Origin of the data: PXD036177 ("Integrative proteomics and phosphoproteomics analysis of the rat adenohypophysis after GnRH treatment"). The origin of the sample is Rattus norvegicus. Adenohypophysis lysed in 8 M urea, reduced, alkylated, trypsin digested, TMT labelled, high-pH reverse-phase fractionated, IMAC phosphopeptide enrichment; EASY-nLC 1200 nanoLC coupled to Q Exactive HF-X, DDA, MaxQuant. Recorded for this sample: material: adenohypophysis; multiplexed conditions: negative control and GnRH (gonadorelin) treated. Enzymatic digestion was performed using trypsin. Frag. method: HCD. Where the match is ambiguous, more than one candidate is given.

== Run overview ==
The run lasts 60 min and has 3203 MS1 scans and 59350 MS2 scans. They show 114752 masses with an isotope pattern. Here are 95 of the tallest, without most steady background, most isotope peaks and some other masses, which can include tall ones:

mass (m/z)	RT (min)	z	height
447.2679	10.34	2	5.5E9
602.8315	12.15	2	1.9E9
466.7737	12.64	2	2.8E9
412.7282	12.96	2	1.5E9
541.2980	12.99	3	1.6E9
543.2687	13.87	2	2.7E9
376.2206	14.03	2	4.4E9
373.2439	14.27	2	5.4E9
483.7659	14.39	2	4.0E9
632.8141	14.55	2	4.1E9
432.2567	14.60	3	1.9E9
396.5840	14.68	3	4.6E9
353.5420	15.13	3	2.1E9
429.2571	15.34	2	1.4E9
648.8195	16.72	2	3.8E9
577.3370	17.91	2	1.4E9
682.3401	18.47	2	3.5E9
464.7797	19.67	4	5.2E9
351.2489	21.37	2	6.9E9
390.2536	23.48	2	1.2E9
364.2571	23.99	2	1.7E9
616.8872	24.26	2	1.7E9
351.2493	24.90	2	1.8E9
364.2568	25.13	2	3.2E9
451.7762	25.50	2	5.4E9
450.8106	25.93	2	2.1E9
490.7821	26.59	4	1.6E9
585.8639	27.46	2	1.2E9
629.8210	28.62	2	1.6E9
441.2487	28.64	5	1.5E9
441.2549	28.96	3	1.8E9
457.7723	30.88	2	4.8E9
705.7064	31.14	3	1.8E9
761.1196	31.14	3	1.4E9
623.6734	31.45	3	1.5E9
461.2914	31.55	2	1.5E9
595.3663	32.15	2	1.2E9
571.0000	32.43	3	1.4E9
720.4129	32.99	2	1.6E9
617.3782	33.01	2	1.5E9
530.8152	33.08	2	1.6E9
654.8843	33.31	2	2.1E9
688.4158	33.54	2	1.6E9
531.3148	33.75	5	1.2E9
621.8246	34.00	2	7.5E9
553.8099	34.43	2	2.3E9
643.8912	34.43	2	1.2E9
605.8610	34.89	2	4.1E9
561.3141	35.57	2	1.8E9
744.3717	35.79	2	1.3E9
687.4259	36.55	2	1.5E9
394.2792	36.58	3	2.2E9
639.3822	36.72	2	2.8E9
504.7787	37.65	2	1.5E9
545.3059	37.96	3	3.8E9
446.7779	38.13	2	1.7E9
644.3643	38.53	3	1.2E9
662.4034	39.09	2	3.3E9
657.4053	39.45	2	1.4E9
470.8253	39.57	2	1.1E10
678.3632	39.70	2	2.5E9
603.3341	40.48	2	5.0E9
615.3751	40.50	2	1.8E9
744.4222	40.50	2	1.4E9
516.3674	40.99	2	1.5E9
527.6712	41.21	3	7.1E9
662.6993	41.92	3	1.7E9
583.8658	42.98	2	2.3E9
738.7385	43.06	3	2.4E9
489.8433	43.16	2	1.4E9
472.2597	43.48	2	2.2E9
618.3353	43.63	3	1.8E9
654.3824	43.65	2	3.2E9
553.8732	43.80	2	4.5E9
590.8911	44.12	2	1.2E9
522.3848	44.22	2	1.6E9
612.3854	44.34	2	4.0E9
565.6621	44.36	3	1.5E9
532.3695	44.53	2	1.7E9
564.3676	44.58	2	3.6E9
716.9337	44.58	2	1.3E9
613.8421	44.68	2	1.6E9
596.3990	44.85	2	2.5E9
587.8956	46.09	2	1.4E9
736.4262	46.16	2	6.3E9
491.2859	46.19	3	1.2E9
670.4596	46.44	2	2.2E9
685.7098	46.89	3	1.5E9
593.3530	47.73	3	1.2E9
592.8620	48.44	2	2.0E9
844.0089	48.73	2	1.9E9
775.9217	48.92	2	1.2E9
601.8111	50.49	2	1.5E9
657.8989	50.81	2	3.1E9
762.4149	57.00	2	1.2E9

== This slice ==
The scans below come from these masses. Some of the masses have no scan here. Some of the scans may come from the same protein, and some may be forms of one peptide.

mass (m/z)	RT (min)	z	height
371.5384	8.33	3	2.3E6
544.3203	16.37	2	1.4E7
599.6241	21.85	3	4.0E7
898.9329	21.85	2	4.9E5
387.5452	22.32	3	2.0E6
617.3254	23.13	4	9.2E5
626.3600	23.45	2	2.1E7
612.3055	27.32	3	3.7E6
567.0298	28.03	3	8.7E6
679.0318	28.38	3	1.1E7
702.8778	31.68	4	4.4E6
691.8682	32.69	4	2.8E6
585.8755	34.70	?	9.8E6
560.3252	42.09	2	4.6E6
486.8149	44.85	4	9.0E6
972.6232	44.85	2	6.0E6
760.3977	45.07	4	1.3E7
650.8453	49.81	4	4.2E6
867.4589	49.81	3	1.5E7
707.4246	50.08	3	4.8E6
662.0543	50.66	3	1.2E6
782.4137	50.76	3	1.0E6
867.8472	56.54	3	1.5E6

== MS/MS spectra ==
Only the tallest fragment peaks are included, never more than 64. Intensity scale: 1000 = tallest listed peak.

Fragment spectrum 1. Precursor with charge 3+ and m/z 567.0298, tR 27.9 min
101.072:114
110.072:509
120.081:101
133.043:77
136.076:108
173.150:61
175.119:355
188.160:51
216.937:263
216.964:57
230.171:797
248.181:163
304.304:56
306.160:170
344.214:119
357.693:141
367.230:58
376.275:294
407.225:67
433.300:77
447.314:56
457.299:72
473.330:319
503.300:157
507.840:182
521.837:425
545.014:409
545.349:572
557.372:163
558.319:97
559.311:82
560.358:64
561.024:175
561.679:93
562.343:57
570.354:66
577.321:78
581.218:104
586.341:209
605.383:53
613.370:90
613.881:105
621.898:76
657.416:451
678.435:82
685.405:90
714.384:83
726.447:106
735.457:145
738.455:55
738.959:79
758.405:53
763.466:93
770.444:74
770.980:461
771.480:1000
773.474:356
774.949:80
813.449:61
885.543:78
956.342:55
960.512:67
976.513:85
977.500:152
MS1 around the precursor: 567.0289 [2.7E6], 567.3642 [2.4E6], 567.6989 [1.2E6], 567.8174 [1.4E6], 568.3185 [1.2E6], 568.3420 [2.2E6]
Candidate sequences:
  [TMT6plex]-NLEVK[TMT6plex]PSPK[TMT6plex], 0.99
Peak annotations:
376.275,y1
473.330,y2
560.358,y3
657.416,y4
507.840,y5(2+)
557.372,y6(2+)
621.898,y7(2+)
678.435,y8(2+)
344.214,b1
457.299,b2
586.341,b3
685.405,b4
521.837,b5(2+)
613.881,b7(2+)
561.024,parent-H2O(3+)
230.171,tag ion

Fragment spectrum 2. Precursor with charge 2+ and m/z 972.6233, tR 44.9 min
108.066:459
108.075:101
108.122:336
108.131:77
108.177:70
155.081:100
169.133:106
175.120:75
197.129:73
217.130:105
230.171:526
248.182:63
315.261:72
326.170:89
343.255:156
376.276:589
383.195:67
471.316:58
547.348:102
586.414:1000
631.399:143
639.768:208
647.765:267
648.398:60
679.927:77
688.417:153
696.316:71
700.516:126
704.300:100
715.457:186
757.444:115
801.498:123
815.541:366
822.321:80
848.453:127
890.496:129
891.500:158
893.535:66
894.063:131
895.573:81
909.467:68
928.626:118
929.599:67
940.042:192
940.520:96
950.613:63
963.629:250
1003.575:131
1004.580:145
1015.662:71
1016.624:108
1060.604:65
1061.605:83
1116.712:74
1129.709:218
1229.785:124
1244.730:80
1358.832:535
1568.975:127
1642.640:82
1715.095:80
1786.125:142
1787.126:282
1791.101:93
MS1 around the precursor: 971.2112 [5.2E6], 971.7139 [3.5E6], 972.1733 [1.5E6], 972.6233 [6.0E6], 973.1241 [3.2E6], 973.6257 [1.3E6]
Candidate sequences:
  [TMT6plex]-LK[TMT6plex]DISTLEPLK[TMT6plex], 0.90
  [TMT6plex]-IK[TMT6plex]DLSTIEPLK[TMT6plex], 0.10
Peak annotations under the best match:
376.276,y1
586.414,y3
715.457,y4
929.599,y6
1016.624,y7
1129.709,y8
1244.730,y9
801.498,y10(2+)
343.255,b1
700.516,b2
815.541,b3
928.626,b4
1015.662,b5
1116.712,b6
1229.785,b7
1358.832,b8
679.927,b8(2+)
1568.975,b10
315.261,a1
963.629,parent-H2O(2+)
230.171,tag ion

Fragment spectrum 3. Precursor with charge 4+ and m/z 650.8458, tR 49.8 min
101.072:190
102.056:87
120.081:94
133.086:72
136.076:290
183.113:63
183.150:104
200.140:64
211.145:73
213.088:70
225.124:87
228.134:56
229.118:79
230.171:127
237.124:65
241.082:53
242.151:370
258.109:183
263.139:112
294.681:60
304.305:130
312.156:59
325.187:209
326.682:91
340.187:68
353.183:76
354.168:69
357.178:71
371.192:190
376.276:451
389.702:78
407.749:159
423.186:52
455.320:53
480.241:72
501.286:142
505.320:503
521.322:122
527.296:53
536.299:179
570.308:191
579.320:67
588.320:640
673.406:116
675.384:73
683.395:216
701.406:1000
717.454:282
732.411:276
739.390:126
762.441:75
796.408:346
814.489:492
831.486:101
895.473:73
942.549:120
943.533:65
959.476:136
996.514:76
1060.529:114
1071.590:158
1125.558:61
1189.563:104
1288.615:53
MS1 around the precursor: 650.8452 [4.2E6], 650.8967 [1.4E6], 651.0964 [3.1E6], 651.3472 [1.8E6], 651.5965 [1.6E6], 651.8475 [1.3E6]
Candidate sequences:
  [TMT6plex]-EAASILQELQVETYGSM[Oxidation]EK[TMT6plex], 0.99
Peak annotations:
376.276,y1
505.320,y2
326.682,y3(2+)
739.390,y4
796.408,y5
959.476,y6
480.241,y6(2+)
1060.529,y7
1189.563,y8
501.286,b3
588.320,b4
701.406,b5
814.489,b6
942.549,b7
1071.590,b8
294.681,y3-CH4SO(2+)
732.411,y5-CH4SO
389.702,y5-H2O(2+)
895.473,y6-CH4SO
1125.558,y8-CH4SO
570.308,b4-H2O
683.395,b5-H2O
673.406,a5
200.140,internal QV-CO
228.134,internal QV
229.118,internal VE
242.151,internal LQ
258.109,internal QE
353.183,internal LQE-H2O
357.178,internal QVE
371.192,internal LQE
101.072,imm. Q
102.056,imm. E
136.076,imm. Y
230.171,tag ion

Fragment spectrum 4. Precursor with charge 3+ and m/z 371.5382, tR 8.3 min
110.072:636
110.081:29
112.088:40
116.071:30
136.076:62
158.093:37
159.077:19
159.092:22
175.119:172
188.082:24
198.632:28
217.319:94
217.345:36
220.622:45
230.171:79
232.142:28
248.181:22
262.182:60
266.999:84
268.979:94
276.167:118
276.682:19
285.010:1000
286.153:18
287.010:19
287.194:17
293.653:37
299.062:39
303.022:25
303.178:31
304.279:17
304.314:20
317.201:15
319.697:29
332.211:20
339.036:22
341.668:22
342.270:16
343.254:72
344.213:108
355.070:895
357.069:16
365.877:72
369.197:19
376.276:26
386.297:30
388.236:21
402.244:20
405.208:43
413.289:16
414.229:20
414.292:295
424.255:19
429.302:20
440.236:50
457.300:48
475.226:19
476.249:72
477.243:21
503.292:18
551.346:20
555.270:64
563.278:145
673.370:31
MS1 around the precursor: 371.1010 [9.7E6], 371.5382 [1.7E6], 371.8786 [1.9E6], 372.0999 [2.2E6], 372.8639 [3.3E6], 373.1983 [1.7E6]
Candidate sequences:
  [TMT6plex]-NLTDHQR, 0.85
  something unlisted, 0.15
Peak annotations:
175.119,y1
303.178,y2
440.236,y3
220.622,y3(2+)
555.270,y4
344.213,b1
457.300,b2
673.370,b4
158.093,y1-NH3
286.153,y2-NH3
429.302,a2
110.072,imm. H
112.088,imm. R-NH3
230.171,tag ion

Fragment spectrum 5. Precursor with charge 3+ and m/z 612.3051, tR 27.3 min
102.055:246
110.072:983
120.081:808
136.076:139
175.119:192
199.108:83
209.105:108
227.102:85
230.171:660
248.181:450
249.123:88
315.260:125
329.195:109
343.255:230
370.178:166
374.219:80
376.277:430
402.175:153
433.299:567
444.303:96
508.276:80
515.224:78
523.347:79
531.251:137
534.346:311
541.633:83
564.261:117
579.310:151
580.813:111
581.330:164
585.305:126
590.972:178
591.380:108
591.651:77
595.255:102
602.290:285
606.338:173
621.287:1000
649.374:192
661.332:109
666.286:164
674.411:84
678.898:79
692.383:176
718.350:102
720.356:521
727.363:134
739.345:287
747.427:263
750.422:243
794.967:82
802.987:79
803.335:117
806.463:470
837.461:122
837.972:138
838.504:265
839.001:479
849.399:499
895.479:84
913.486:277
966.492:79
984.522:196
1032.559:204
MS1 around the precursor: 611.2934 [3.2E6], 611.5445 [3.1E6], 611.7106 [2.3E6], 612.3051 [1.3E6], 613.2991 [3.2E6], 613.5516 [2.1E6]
Candidate sequences:
  [TMT6plex]-ITFTNPEHASDAM[Oxidation]R, 0.99
Peak annotations:
175.119,y1
595.255,y5
666.286,y6
803.335,y7
402.175,y7(2+)
515.224,y9(2+)
343.255,b1
444.303,b2
591.380,b3
806.463,b5
1032.559,b7
585.305,b8(2+)
329.195,y3-CH4SO
531.251,y5-CH4SO
602.290,y6-CH4SO
739.345,y7-CH4SO
370.178,y7-CH4SO(2+)
674.411,b4-H2O
315.260,a1
590.972,parent-CH4SO(3+)
102.055,imm. E
110.072,imm. H
120.081,imm. F
230.171,tag ion

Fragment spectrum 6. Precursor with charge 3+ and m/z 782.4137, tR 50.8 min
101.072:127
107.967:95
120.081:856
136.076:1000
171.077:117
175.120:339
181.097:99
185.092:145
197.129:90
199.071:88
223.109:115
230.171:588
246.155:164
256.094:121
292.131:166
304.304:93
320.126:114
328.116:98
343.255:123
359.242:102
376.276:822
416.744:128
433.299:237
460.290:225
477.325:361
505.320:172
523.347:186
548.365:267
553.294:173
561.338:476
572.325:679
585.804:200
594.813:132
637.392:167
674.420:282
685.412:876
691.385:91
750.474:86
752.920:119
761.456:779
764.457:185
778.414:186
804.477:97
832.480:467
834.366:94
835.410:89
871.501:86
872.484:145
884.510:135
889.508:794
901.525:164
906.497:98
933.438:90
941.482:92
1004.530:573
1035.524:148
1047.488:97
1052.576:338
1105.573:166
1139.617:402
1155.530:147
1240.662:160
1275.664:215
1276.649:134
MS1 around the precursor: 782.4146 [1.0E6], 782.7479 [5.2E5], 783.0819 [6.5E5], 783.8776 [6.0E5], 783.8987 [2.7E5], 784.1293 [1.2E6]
Candidate sequences:
  [TMT6plex]-LNDLFGDTTSYQSLTTLAR, 0.99
Peak annotations:
175.120,y1
246.155,y2
359.242,y3
460.290,y4
561.338,y5
674.420,y6
761.456,y7
1052.576,y9
1139.617,y10
1240.662,y11
343.255,b1
572.325,b3
685.412,b4
832.480,b5
889.508,b6
1004.530,b7
1105.573,b8
871.501,b6-H2O
872.484,b6-NH3
292.131,internal YQ
320.126,internal FGD
101.072,imm. Q
120.081,imm. F
136.076,imm. Y
230.171,tag ion

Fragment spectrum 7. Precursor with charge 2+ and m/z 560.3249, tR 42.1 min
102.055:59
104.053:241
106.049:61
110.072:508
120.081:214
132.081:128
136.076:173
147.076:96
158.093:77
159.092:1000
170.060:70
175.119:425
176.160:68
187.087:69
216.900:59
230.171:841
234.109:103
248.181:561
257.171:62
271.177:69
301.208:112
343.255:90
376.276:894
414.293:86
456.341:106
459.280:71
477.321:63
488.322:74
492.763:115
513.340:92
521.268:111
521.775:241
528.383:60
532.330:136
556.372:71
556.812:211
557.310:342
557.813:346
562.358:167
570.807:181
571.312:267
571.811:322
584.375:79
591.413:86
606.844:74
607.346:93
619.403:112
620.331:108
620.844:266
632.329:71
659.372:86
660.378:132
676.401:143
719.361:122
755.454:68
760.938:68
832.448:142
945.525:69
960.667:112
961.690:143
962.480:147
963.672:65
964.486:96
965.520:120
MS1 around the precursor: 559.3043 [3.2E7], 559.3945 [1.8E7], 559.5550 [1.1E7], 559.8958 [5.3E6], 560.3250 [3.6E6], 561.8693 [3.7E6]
Candidate sequences:
  [TMT6plex]-C[Carbamidomethyl]LESLLR, 0.90
Peak annotations:
175.119,y1
488.322,y4
632.329,b3
719.361,b4
832.448,b5
945.525,b6
158.093,y1-NH3
271.177,y2-NH3
102.055,imm. E
230.171,tag ion

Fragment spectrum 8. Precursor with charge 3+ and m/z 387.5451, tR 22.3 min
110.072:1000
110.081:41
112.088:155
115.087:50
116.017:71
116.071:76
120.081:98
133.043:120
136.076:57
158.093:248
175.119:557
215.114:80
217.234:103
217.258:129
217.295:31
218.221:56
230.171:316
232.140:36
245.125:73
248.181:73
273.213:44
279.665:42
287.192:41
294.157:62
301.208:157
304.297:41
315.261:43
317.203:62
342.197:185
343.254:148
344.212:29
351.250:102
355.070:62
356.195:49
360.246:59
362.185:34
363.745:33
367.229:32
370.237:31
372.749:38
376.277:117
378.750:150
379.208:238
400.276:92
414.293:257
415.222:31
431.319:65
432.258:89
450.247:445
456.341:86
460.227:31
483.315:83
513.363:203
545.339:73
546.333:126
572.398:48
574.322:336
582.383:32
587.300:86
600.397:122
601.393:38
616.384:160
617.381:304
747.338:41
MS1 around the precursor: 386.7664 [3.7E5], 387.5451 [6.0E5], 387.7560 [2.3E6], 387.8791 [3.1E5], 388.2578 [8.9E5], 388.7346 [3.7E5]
Candidate sequences:
  [TMT6plex]-ALC[Carbamidomethyl]HAFGR, 0.99
Peak annotations:
175.119,y1
232.140,y2
379.208,y3
450.247,y4
587.300,y5
294.157,y5(2+)
747.338,y6
301.208,b1
414.293,b2
574.322,b3
356.195,b4(2+)
158.093,y1-NH3
215.114,y2-NH3
362.185,y3-NH3
273.213,a1
546.333,a3
110.072,imm. H
112.088,imm. R-NH3
120.081,imm. F
133.043,imm. C(cam)
230.171,tag ion

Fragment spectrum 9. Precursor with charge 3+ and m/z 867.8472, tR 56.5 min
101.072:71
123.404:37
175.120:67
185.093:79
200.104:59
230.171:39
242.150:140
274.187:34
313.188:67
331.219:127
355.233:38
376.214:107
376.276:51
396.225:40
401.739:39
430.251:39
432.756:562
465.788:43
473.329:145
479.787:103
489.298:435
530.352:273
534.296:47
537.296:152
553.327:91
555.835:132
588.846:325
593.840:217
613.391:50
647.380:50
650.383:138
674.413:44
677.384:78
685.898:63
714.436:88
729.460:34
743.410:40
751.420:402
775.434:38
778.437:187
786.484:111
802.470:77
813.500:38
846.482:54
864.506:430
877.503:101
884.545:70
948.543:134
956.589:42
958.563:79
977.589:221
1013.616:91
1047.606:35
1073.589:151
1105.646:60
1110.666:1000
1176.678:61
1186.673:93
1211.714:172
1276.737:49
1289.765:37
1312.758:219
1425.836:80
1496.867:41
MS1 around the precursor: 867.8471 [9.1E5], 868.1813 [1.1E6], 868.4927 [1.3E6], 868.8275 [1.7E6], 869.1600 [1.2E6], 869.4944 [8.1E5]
Candidate sequences:
  [TMT6plex]-TPPPELLQALTTPGGLGQLTLVR, 0.99
Peak annotations:
175.120,y1
274.187,y2
729.460,y6
786.484,y7
956.589,y9
1013.616,y10
1110.666,y11
555.835,y11(2+)
1211.714,y12
1312.758,y13
1425.836,y14
1496.867,y15
331.219,b1
751.420,b5
864.506,b6
977.589,b7
1105.646,b8
1176.678,b9
1289.765,b10
846.482,b6-H2O
200.104,internal QA
242.150,internal LQ
313.188,internal LQA
355.233,internal LLQ
534.296,internal PPPEL
647.380,internal PPPELL
101.072,imm. Q
230.171,tag ion

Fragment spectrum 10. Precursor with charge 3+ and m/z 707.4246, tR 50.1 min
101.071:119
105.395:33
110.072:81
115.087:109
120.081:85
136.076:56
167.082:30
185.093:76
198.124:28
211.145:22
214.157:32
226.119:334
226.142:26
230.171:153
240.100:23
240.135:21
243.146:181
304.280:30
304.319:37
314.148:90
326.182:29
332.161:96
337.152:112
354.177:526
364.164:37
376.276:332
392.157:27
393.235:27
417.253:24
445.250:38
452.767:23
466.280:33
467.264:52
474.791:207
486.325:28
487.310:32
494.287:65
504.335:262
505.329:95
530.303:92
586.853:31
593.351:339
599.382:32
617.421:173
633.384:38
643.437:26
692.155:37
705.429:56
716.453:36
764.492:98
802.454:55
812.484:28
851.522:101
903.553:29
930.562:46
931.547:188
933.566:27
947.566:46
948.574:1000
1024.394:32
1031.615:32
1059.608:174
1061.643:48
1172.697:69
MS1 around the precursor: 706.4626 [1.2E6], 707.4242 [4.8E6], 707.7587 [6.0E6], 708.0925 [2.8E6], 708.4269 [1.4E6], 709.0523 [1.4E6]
Candidate sequences:
  [TMT6plex]-YTVLPQQIPSFLQK[TMT6plex], 0.99
Peak annotations:
376.276,y1
504.335,y2
617.421,y3
764.492,y4
851.522,y5
948.574,y6
474.791,y6(2+)
393.235,b1
494.287,b2
593.351,b3
931.547,b6
1059.608,b7
1172.697,b8
486.325,y2-H2O
487.310,y2-NH3
930.562,y6-H2O
586.853,y8-NH3(2+)
903.553,a6
1031.615,a7
167.082,internal PS-H2O
185.093,internal PS
198.124,internal PQ-CO
211.145,internal LP
226.119,internal PQ
314.148,internal PSF-H2O
332.161,internal PSF
354.177,internal PQQ
467.264,internal LPQQ
101.071,imm. Q
120.081,imm. F
136.076,imm. Y
230.171,tag ion

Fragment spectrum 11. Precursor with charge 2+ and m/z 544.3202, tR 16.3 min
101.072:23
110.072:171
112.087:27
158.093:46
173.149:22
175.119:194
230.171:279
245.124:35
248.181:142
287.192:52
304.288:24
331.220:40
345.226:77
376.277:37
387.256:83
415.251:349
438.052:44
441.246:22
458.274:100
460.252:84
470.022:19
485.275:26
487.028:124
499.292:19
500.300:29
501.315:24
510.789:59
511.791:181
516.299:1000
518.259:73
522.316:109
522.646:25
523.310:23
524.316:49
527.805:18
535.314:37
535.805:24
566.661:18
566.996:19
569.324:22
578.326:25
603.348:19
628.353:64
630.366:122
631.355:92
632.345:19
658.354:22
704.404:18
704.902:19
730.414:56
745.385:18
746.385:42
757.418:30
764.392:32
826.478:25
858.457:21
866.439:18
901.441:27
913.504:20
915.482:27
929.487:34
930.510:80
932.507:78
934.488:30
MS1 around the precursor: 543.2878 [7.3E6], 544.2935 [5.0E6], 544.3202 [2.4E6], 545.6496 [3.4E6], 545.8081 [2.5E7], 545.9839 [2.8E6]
Candidate sequences:
  [TMT6plex]-TVAEPVSR, 0.99
Peak annotations:
175.119,y1
458.274,y4
658.354,y6
757.418,y7
331.220,b1
501.315,b3
630.366,b4
826.478,b6
913.504,b7
158.093,y1-NH3
245.124,y2-NH3
441.246,y4-NH3
535.314,parent-H2O(2+)
535.805,parent-NH3(2+)
112.087,imm. R-NH3
230.171,tag ion

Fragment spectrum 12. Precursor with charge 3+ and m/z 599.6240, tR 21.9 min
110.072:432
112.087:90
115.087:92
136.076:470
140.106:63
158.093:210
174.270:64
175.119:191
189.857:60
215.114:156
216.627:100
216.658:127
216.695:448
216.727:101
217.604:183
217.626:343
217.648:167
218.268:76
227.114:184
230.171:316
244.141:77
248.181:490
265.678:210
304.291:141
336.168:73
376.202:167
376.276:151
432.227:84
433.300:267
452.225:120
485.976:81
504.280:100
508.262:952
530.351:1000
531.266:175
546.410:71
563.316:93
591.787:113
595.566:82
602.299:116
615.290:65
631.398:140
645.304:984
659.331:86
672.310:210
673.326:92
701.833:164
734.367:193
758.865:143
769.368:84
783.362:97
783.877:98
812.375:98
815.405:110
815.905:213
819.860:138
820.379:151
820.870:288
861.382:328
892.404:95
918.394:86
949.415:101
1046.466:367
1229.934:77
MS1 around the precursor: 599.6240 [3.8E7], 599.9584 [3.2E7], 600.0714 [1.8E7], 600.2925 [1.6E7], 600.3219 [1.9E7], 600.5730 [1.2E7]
Candidate sequences:
  [TMT6plex]-YDSRPGGYGYGYGR, 0.99
Peak annotations:
175.119,y1
452.225,y4
615.290,y5
672.310,y6
892.404,y8
949.415,y9
1046.466,y10
645.304,y12(2+)
508.262,b2
376.202,b4(2+)
591.787,b9(2+)
673.326,b10(2+)
701.833,b11(2+)
783.362,b12(2+)
158.093,y1-NH3
215.114,y2-NH3
734.367,b4-NH3
112.087,imm. R-NH3
136.076,imm. Y
230.171,tag ion

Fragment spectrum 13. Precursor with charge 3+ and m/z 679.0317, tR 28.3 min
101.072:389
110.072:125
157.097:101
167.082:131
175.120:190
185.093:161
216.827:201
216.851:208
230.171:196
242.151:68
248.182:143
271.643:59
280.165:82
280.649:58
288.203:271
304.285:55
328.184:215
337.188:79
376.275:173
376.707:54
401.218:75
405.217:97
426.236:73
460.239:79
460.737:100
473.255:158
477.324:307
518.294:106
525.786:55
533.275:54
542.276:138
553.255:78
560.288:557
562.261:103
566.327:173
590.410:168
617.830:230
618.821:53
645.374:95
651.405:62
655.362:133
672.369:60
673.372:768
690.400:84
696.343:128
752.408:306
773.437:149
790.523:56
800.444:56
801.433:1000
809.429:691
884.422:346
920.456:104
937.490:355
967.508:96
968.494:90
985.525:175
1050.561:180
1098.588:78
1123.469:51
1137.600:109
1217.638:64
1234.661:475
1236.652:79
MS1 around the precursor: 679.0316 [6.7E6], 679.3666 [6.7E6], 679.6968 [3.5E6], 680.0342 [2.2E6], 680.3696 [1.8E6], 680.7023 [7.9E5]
Candidate sequences:
  [TMT6plex]-NESLQPSLQGPHTELR, 0.99
Peak annotations:
175.120,y1
288.203,y2
518.294,y4
655.362,y5
328.184,y5(2+)
752.408,y6
376.707,y6(2+)
809.429,y7
405.217,y7(2+)
937.490,y8
1050.561,y9
525.786,y9(2+)
1137.600,y10
1234.661,y11
617.830,y11(2+)
473.255,b2
560.288,b3
673.372,b4
801.433,b5
985.525,b7
1098.588,b8
920.456,y8-NH3
460.239,y8-H2O(2+)
460.737,y8-NH3(2+)
1217.638,y11-NH3
542.276,b3-H2O
967.508,b7-H2O
968.494,b7-NH3
645.374,a4
773.437,a5
157.097,internal PS-CO
167.082,internal PS-H2O
185.093,internal PS
242.151,internal LQ
426.236,internal SLQP
101.072,imm. Q
110.072,imm. H
230.171,tag ion

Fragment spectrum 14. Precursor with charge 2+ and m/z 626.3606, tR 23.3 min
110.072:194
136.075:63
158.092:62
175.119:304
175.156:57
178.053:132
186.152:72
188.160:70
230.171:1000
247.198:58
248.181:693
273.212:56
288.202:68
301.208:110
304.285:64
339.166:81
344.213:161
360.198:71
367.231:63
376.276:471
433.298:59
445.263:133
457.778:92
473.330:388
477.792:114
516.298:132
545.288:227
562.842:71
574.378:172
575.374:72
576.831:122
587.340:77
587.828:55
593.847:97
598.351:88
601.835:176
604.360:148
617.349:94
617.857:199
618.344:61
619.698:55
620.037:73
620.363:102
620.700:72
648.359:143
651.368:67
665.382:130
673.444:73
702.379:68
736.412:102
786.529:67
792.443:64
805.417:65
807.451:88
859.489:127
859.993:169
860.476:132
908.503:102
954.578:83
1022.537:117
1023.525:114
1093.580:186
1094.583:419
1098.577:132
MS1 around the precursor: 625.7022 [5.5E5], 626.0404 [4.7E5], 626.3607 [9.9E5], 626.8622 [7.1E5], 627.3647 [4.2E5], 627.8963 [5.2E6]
Candidate sequences:
  [TMT6plex]-AQSTMQK[TMT6plex], 0.50
  something unlisted, 0.50
Peak annotations:
376.276,y1
301.208,b1
516.298,b3
617.349,b4
618.344,y3-NH3
360.198,y4-NH3(2+)
273.212,a1
230.171,tag ion

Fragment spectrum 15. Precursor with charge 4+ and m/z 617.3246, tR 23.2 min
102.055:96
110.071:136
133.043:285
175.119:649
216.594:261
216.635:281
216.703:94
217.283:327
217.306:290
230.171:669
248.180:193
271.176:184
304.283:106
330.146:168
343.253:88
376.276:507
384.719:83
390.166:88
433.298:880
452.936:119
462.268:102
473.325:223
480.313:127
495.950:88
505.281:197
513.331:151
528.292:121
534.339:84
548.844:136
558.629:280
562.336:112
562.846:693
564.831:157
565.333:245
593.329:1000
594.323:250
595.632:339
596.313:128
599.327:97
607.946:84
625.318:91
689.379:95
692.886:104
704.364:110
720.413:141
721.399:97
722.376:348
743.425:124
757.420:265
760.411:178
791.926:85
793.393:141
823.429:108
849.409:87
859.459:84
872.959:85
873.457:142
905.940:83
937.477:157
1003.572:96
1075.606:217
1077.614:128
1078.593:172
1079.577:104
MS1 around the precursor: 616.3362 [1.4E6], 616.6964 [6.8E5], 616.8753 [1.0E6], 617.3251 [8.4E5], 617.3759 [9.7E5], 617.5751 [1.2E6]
Candidate sequences:
  [TMT6plex]-IHTGEK[TMT6plex]PYEC[Carbamidomethyl]AEC[Carbamidomethyl]GK[TMT6plex], 0.80
  [TMT6plex]-IHTGEK[TMT6plex]PFEC[Carbamidomethyl]SEC[Carbamidomethyl]GK[TMT6plex], 0.15
Peak annotations under the best match:
376.276,y1
433.298,y2
593.329,y3
722.376,y4
793.393,y5
343.253,b1
480.313,b2
562.846,b6(2+)
462.268,b8(3+)
757.420,b9(2+)
505.281,b9(3+)
558.629,b10(3+)
872.959,b11(2+)
937.477,b12(2+)
625.318,b12(3+)
704.364,y4-H2O
905.940,y11-H2O(2+)
390.166,internal PYE
102.055,imm. E
110.071,imm. H
133.043,imm. C(cam)
230.171,tag ion
873.457,b11(2+) 13C

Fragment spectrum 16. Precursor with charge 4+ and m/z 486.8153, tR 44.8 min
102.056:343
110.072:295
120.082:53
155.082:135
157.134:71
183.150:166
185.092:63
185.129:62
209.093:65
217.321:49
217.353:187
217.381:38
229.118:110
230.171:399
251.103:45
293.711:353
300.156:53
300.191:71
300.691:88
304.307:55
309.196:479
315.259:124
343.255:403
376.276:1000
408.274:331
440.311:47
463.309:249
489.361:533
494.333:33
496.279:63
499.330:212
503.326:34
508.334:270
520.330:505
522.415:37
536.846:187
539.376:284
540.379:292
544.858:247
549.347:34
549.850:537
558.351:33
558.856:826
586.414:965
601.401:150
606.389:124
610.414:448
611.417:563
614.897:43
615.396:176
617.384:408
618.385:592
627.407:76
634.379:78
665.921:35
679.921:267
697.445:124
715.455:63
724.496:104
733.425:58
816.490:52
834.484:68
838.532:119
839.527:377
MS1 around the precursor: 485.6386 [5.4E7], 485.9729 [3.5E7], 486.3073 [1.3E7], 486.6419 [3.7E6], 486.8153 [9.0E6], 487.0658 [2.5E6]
Same neutral mass as scan 2, at another charge and at about the same time. Recurring here: scan 2's b1, b8(2+), y1, y3 and y4.
Candidate sequences:
  [TMT6plex]-LK[TMT6plex]DISTLEPLK[TMT6plex], 0.90
  [TMT6plex]-IK[TMT6plex]DLSTIEPLK[TMT6plex], 0.10
Peak annotations under the best match:
376.276,y1
489.361,y2
586.414,y3
293.711,y3(2+)
715.455,y4
343.255,b1
408.274,b3(2+)
508.334,b5(2+)
558.856,b6(2+)
615.396,b7(2+)
679.921,b8(2+)
697.445,y4-H2O
499.330,b5-H2O(2+)
549.850,b6-H2O(2+)
606.389,b7-H2O(2+)
315.259,a1
229.118,internal DI
102.056,imm. E
230.171,tag ion
Probably co-isolated: [TMT6plex]-LPVALDPGSK[TMT6plex], 3+, precursor 485.64. Ions: b2 440.311, y2 463.309, y3 520.330, b3 539.376, b4 610.414, y4 617.384

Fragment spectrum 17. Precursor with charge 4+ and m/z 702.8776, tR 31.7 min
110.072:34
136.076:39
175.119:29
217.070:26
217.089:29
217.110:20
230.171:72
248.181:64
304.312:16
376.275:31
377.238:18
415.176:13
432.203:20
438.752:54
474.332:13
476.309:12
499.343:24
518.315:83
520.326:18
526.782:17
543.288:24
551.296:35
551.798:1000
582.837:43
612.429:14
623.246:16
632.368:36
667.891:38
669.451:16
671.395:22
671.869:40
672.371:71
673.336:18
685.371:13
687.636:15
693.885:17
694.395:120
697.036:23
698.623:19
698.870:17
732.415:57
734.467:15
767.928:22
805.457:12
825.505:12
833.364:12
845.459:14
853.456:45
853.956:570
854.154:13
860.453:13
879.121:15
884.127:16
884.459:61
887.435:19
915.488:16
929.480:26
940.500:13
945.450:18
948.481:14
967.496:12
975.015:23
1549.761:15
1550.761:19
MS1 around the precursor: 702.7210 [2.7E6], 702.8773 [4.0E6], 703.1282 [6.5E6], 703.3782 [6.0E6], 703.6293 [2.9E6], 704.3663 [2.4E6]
Candidate sequences:
  [TMT6plex]-FVSK[TMT6plex]DEVAEAGDPESK[TMT6plex]PC[Carbamidomethyl]R, 0.99
Peak annotations:
175.119,y1
432.203,y3
438.752,y5(2+)
551.798,y7(2+)
673.336,y10(2+)
887.435,y14(2+)
377.238,b1
476.309,b2
518.315,b5(2+)
582.837,b6(2+)
632.368,b7(2+)
667.891,b8(2+)
732.415,b9(2+)
767.928,b10(2+)
853.956,b12(2+)
415.176,y3-NH3
543.288,y7-NH3(2+)
698.623,parent-NH3(4+)
671.395,internal PESK[TMT6plex]
230.171,tag ion
698.870,parent-NH3(4+) 13C

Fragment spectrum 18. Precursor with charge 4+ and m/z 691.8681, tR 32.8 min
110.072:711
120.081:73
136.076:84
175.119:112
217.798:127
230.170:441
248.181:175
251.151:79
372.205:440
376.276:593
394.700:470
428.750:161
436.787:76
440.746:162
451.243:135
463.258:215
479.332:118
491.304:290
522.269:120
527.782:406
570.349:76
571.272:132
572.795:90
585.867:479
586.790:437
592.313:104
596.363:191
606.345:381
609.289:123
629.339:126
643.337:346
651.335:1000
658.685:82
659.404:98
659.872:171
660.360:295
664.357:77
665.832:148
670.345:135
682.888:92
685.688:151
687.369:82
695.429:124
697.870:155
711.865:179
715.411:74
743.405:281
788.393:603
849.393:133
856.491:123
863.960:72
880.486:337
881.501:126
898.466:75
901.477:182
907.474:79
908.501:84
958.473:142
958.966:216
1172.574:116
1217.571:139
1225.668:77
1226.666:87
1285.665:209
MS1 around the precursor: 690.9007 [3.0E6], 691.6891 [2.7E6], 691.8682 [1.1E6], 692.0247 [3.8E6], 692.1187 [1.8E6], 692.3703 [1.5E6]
Candidate sequences:
  [TMT6plex]-IK[TMT6plex]GDIGQPNDDDSAPLVHC[Carbamidomethyl]VR, 0.90
Peak annotations:
175.119,y1
571.272,y4
670.345,y5
880.486,y7
440.746,y7(2+)
436.787,b4(2+)
585.867,b7(2+)
863.960,b12(2+)
907.474,b13(2+)
898.466,b13-H2O(2+)
687.369,parent-H2O(4+)
110.072,imm. H
230.170,tag ion

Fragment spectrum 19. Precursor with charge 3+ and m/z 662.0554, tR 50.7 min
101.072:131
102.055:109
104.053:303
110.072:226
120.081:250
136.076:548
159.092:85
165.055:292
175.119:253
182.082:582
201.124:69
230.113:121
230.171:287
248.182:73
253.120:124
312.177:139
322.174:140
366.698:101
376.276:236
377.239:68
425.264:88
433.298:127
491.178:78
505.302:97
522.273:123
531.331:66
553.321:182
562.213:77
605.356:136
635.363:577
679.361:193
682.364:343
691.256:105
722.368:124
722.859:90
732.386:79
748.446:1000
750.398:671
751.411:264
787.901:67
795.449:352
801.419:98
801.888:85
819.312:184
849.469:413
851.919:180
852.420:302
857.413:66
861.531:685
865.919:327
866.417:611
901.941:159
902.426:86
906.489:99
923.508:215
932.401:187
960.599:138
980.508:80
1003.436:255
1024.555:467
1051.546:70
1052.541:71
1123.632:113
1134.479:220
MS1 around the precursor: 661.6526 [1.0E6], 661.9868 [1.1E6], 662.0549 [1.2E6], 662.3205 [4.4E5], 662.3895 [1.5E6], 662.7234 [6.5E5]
Candidate sequences:
  [TMT6plex]-EYLILVTQLEQLHR, 0.99
Peak annotations:
175.119,y1
312.177,y2
425.264,y3
553.321,y4
682.364,y5
795.449,y6
923.508,y7
1024.555,y8
1123.632,y9
522.273,b2
635.363,b3
748.446,b4
861.531,b5
960.599,b6
906.489,y7-NH3
101.072,imm. Q
102.055,imm. E
110.072,imm. H
136.076,imm. Y
230.171,tag ion

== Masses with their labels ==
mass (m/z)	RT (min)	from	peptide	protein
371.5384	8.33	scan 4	[TMT6plex]-NLTDHQR	Znf660
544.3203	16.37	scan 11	[TMT6plex]-TVAEPVSR	Htt
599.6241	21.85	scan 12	[TMT6plex]-YDSRPGGYGYGYGR	Rbm3
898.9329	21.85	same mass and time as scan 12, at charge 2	[TMT6plex]-YDSRPGGYGYGYGR	Rbm3
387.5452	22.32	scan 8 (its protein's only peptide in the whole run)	[TMT6plex]-ALC[Carbamidomethyl]HAFGR	Abcc8 (rests on one peptide)
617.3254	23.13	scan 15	[TMT6plex]-IHTGEK[TMT6plex]PYEC[Carbamidomethyl]AEC[Carbamidomethyl]GK[TMT6plex] (uncertain)	Znf660, if the peptide is right
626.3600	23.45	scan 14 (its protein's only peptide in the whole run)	[TMT6plex]-AQSTMQK[TMT6plex] (uncertain)	Edn1, if the peptide is right (rests on one peptide)
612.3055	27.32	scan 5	[TMT6plex]-ITFTNPEHASDAM[Oxidation]R	Rbm3
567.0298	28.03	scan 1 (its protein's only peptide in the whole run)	[TMT6plex]-NLEVK[TMT6plex]PSPK[TMT6plex]	Dop1a (rests on one peptide)
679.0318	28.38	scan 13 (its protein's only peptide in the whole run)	[TMT6plex]-NESLQPSLQGPHTELR	Klhl22 (rests on one peptide)
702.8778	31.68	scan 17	[TMT6plex]-FVSK[TMT6plex]DEVAEAGDPESK[TMT6plex]PC[Carbamidomethyl]R	Htt
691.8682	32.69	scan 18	[TMT6plex]-IK[TMT6plex]GDIGQPNDDDSAPLVHC[Carbamidomethyl]VR	Htt
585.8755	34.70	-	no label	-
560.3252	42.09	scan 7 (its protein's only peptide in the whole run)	[TMT6plex]-C[Carbamidomethyl]LESLLR	RT1-CE16 (rests on one peptide)
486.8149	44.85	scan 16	[TMT6plex]-LK[TMT6plex]DISTLEPLK[TMT6plex]	Anp32b (or a close relative)
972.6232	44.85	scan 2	[TMT6plex]-LK[TMT6plex]DISTLEPLK[TMT6plex]	Anp32b (or a close relative)
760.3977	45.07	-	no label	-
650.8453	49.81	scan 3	[TMT6plex]-EAASILQELQVETYGSM[Oxidation]EK[TMT6plex]	Psmd12
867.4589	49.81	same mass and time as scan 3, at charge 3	[TMT6plex]-EAASILQELQVETYGSM[Oxidation]EK[TMT6plex]	Psmd12
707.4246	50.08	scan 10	[TMT6plex]-YTVLPQQIPSFLQK[TMT6plex]	Tubgcp2
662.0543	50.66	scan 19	[TMT6plex]-EYLILVTQLEQLHR	Tubgcp2
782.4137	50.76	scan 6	[TMT6plex]-LNDLFGDTTSYQSLTTLAR	Htt
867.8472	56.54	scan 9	[TMT6plex]-TPPPELLQALTTPGGLGQLTLVR	Htt

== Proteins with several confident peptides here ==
- Scans 5 and 12: 2 peptides of RNA-binding protein 3 (Rbm3, A6KP47). These scans cover residues 52-65 and 117-130 of its 156 residues.
- Scans 6, 9, 11, 17 and 18: 5 peptides of Huntingtin (Htt, P51111). These scans cover residues 356-378, 618-657, 2175-2193 and 2726-2733 of its 3110 residues.
- Scans 10 and 19: 2 peptides of Gamma-tubulin complex component (Tubgcp2, A6HXD6). These scans cover residues 302-315 and 432-445 of its 905 residues.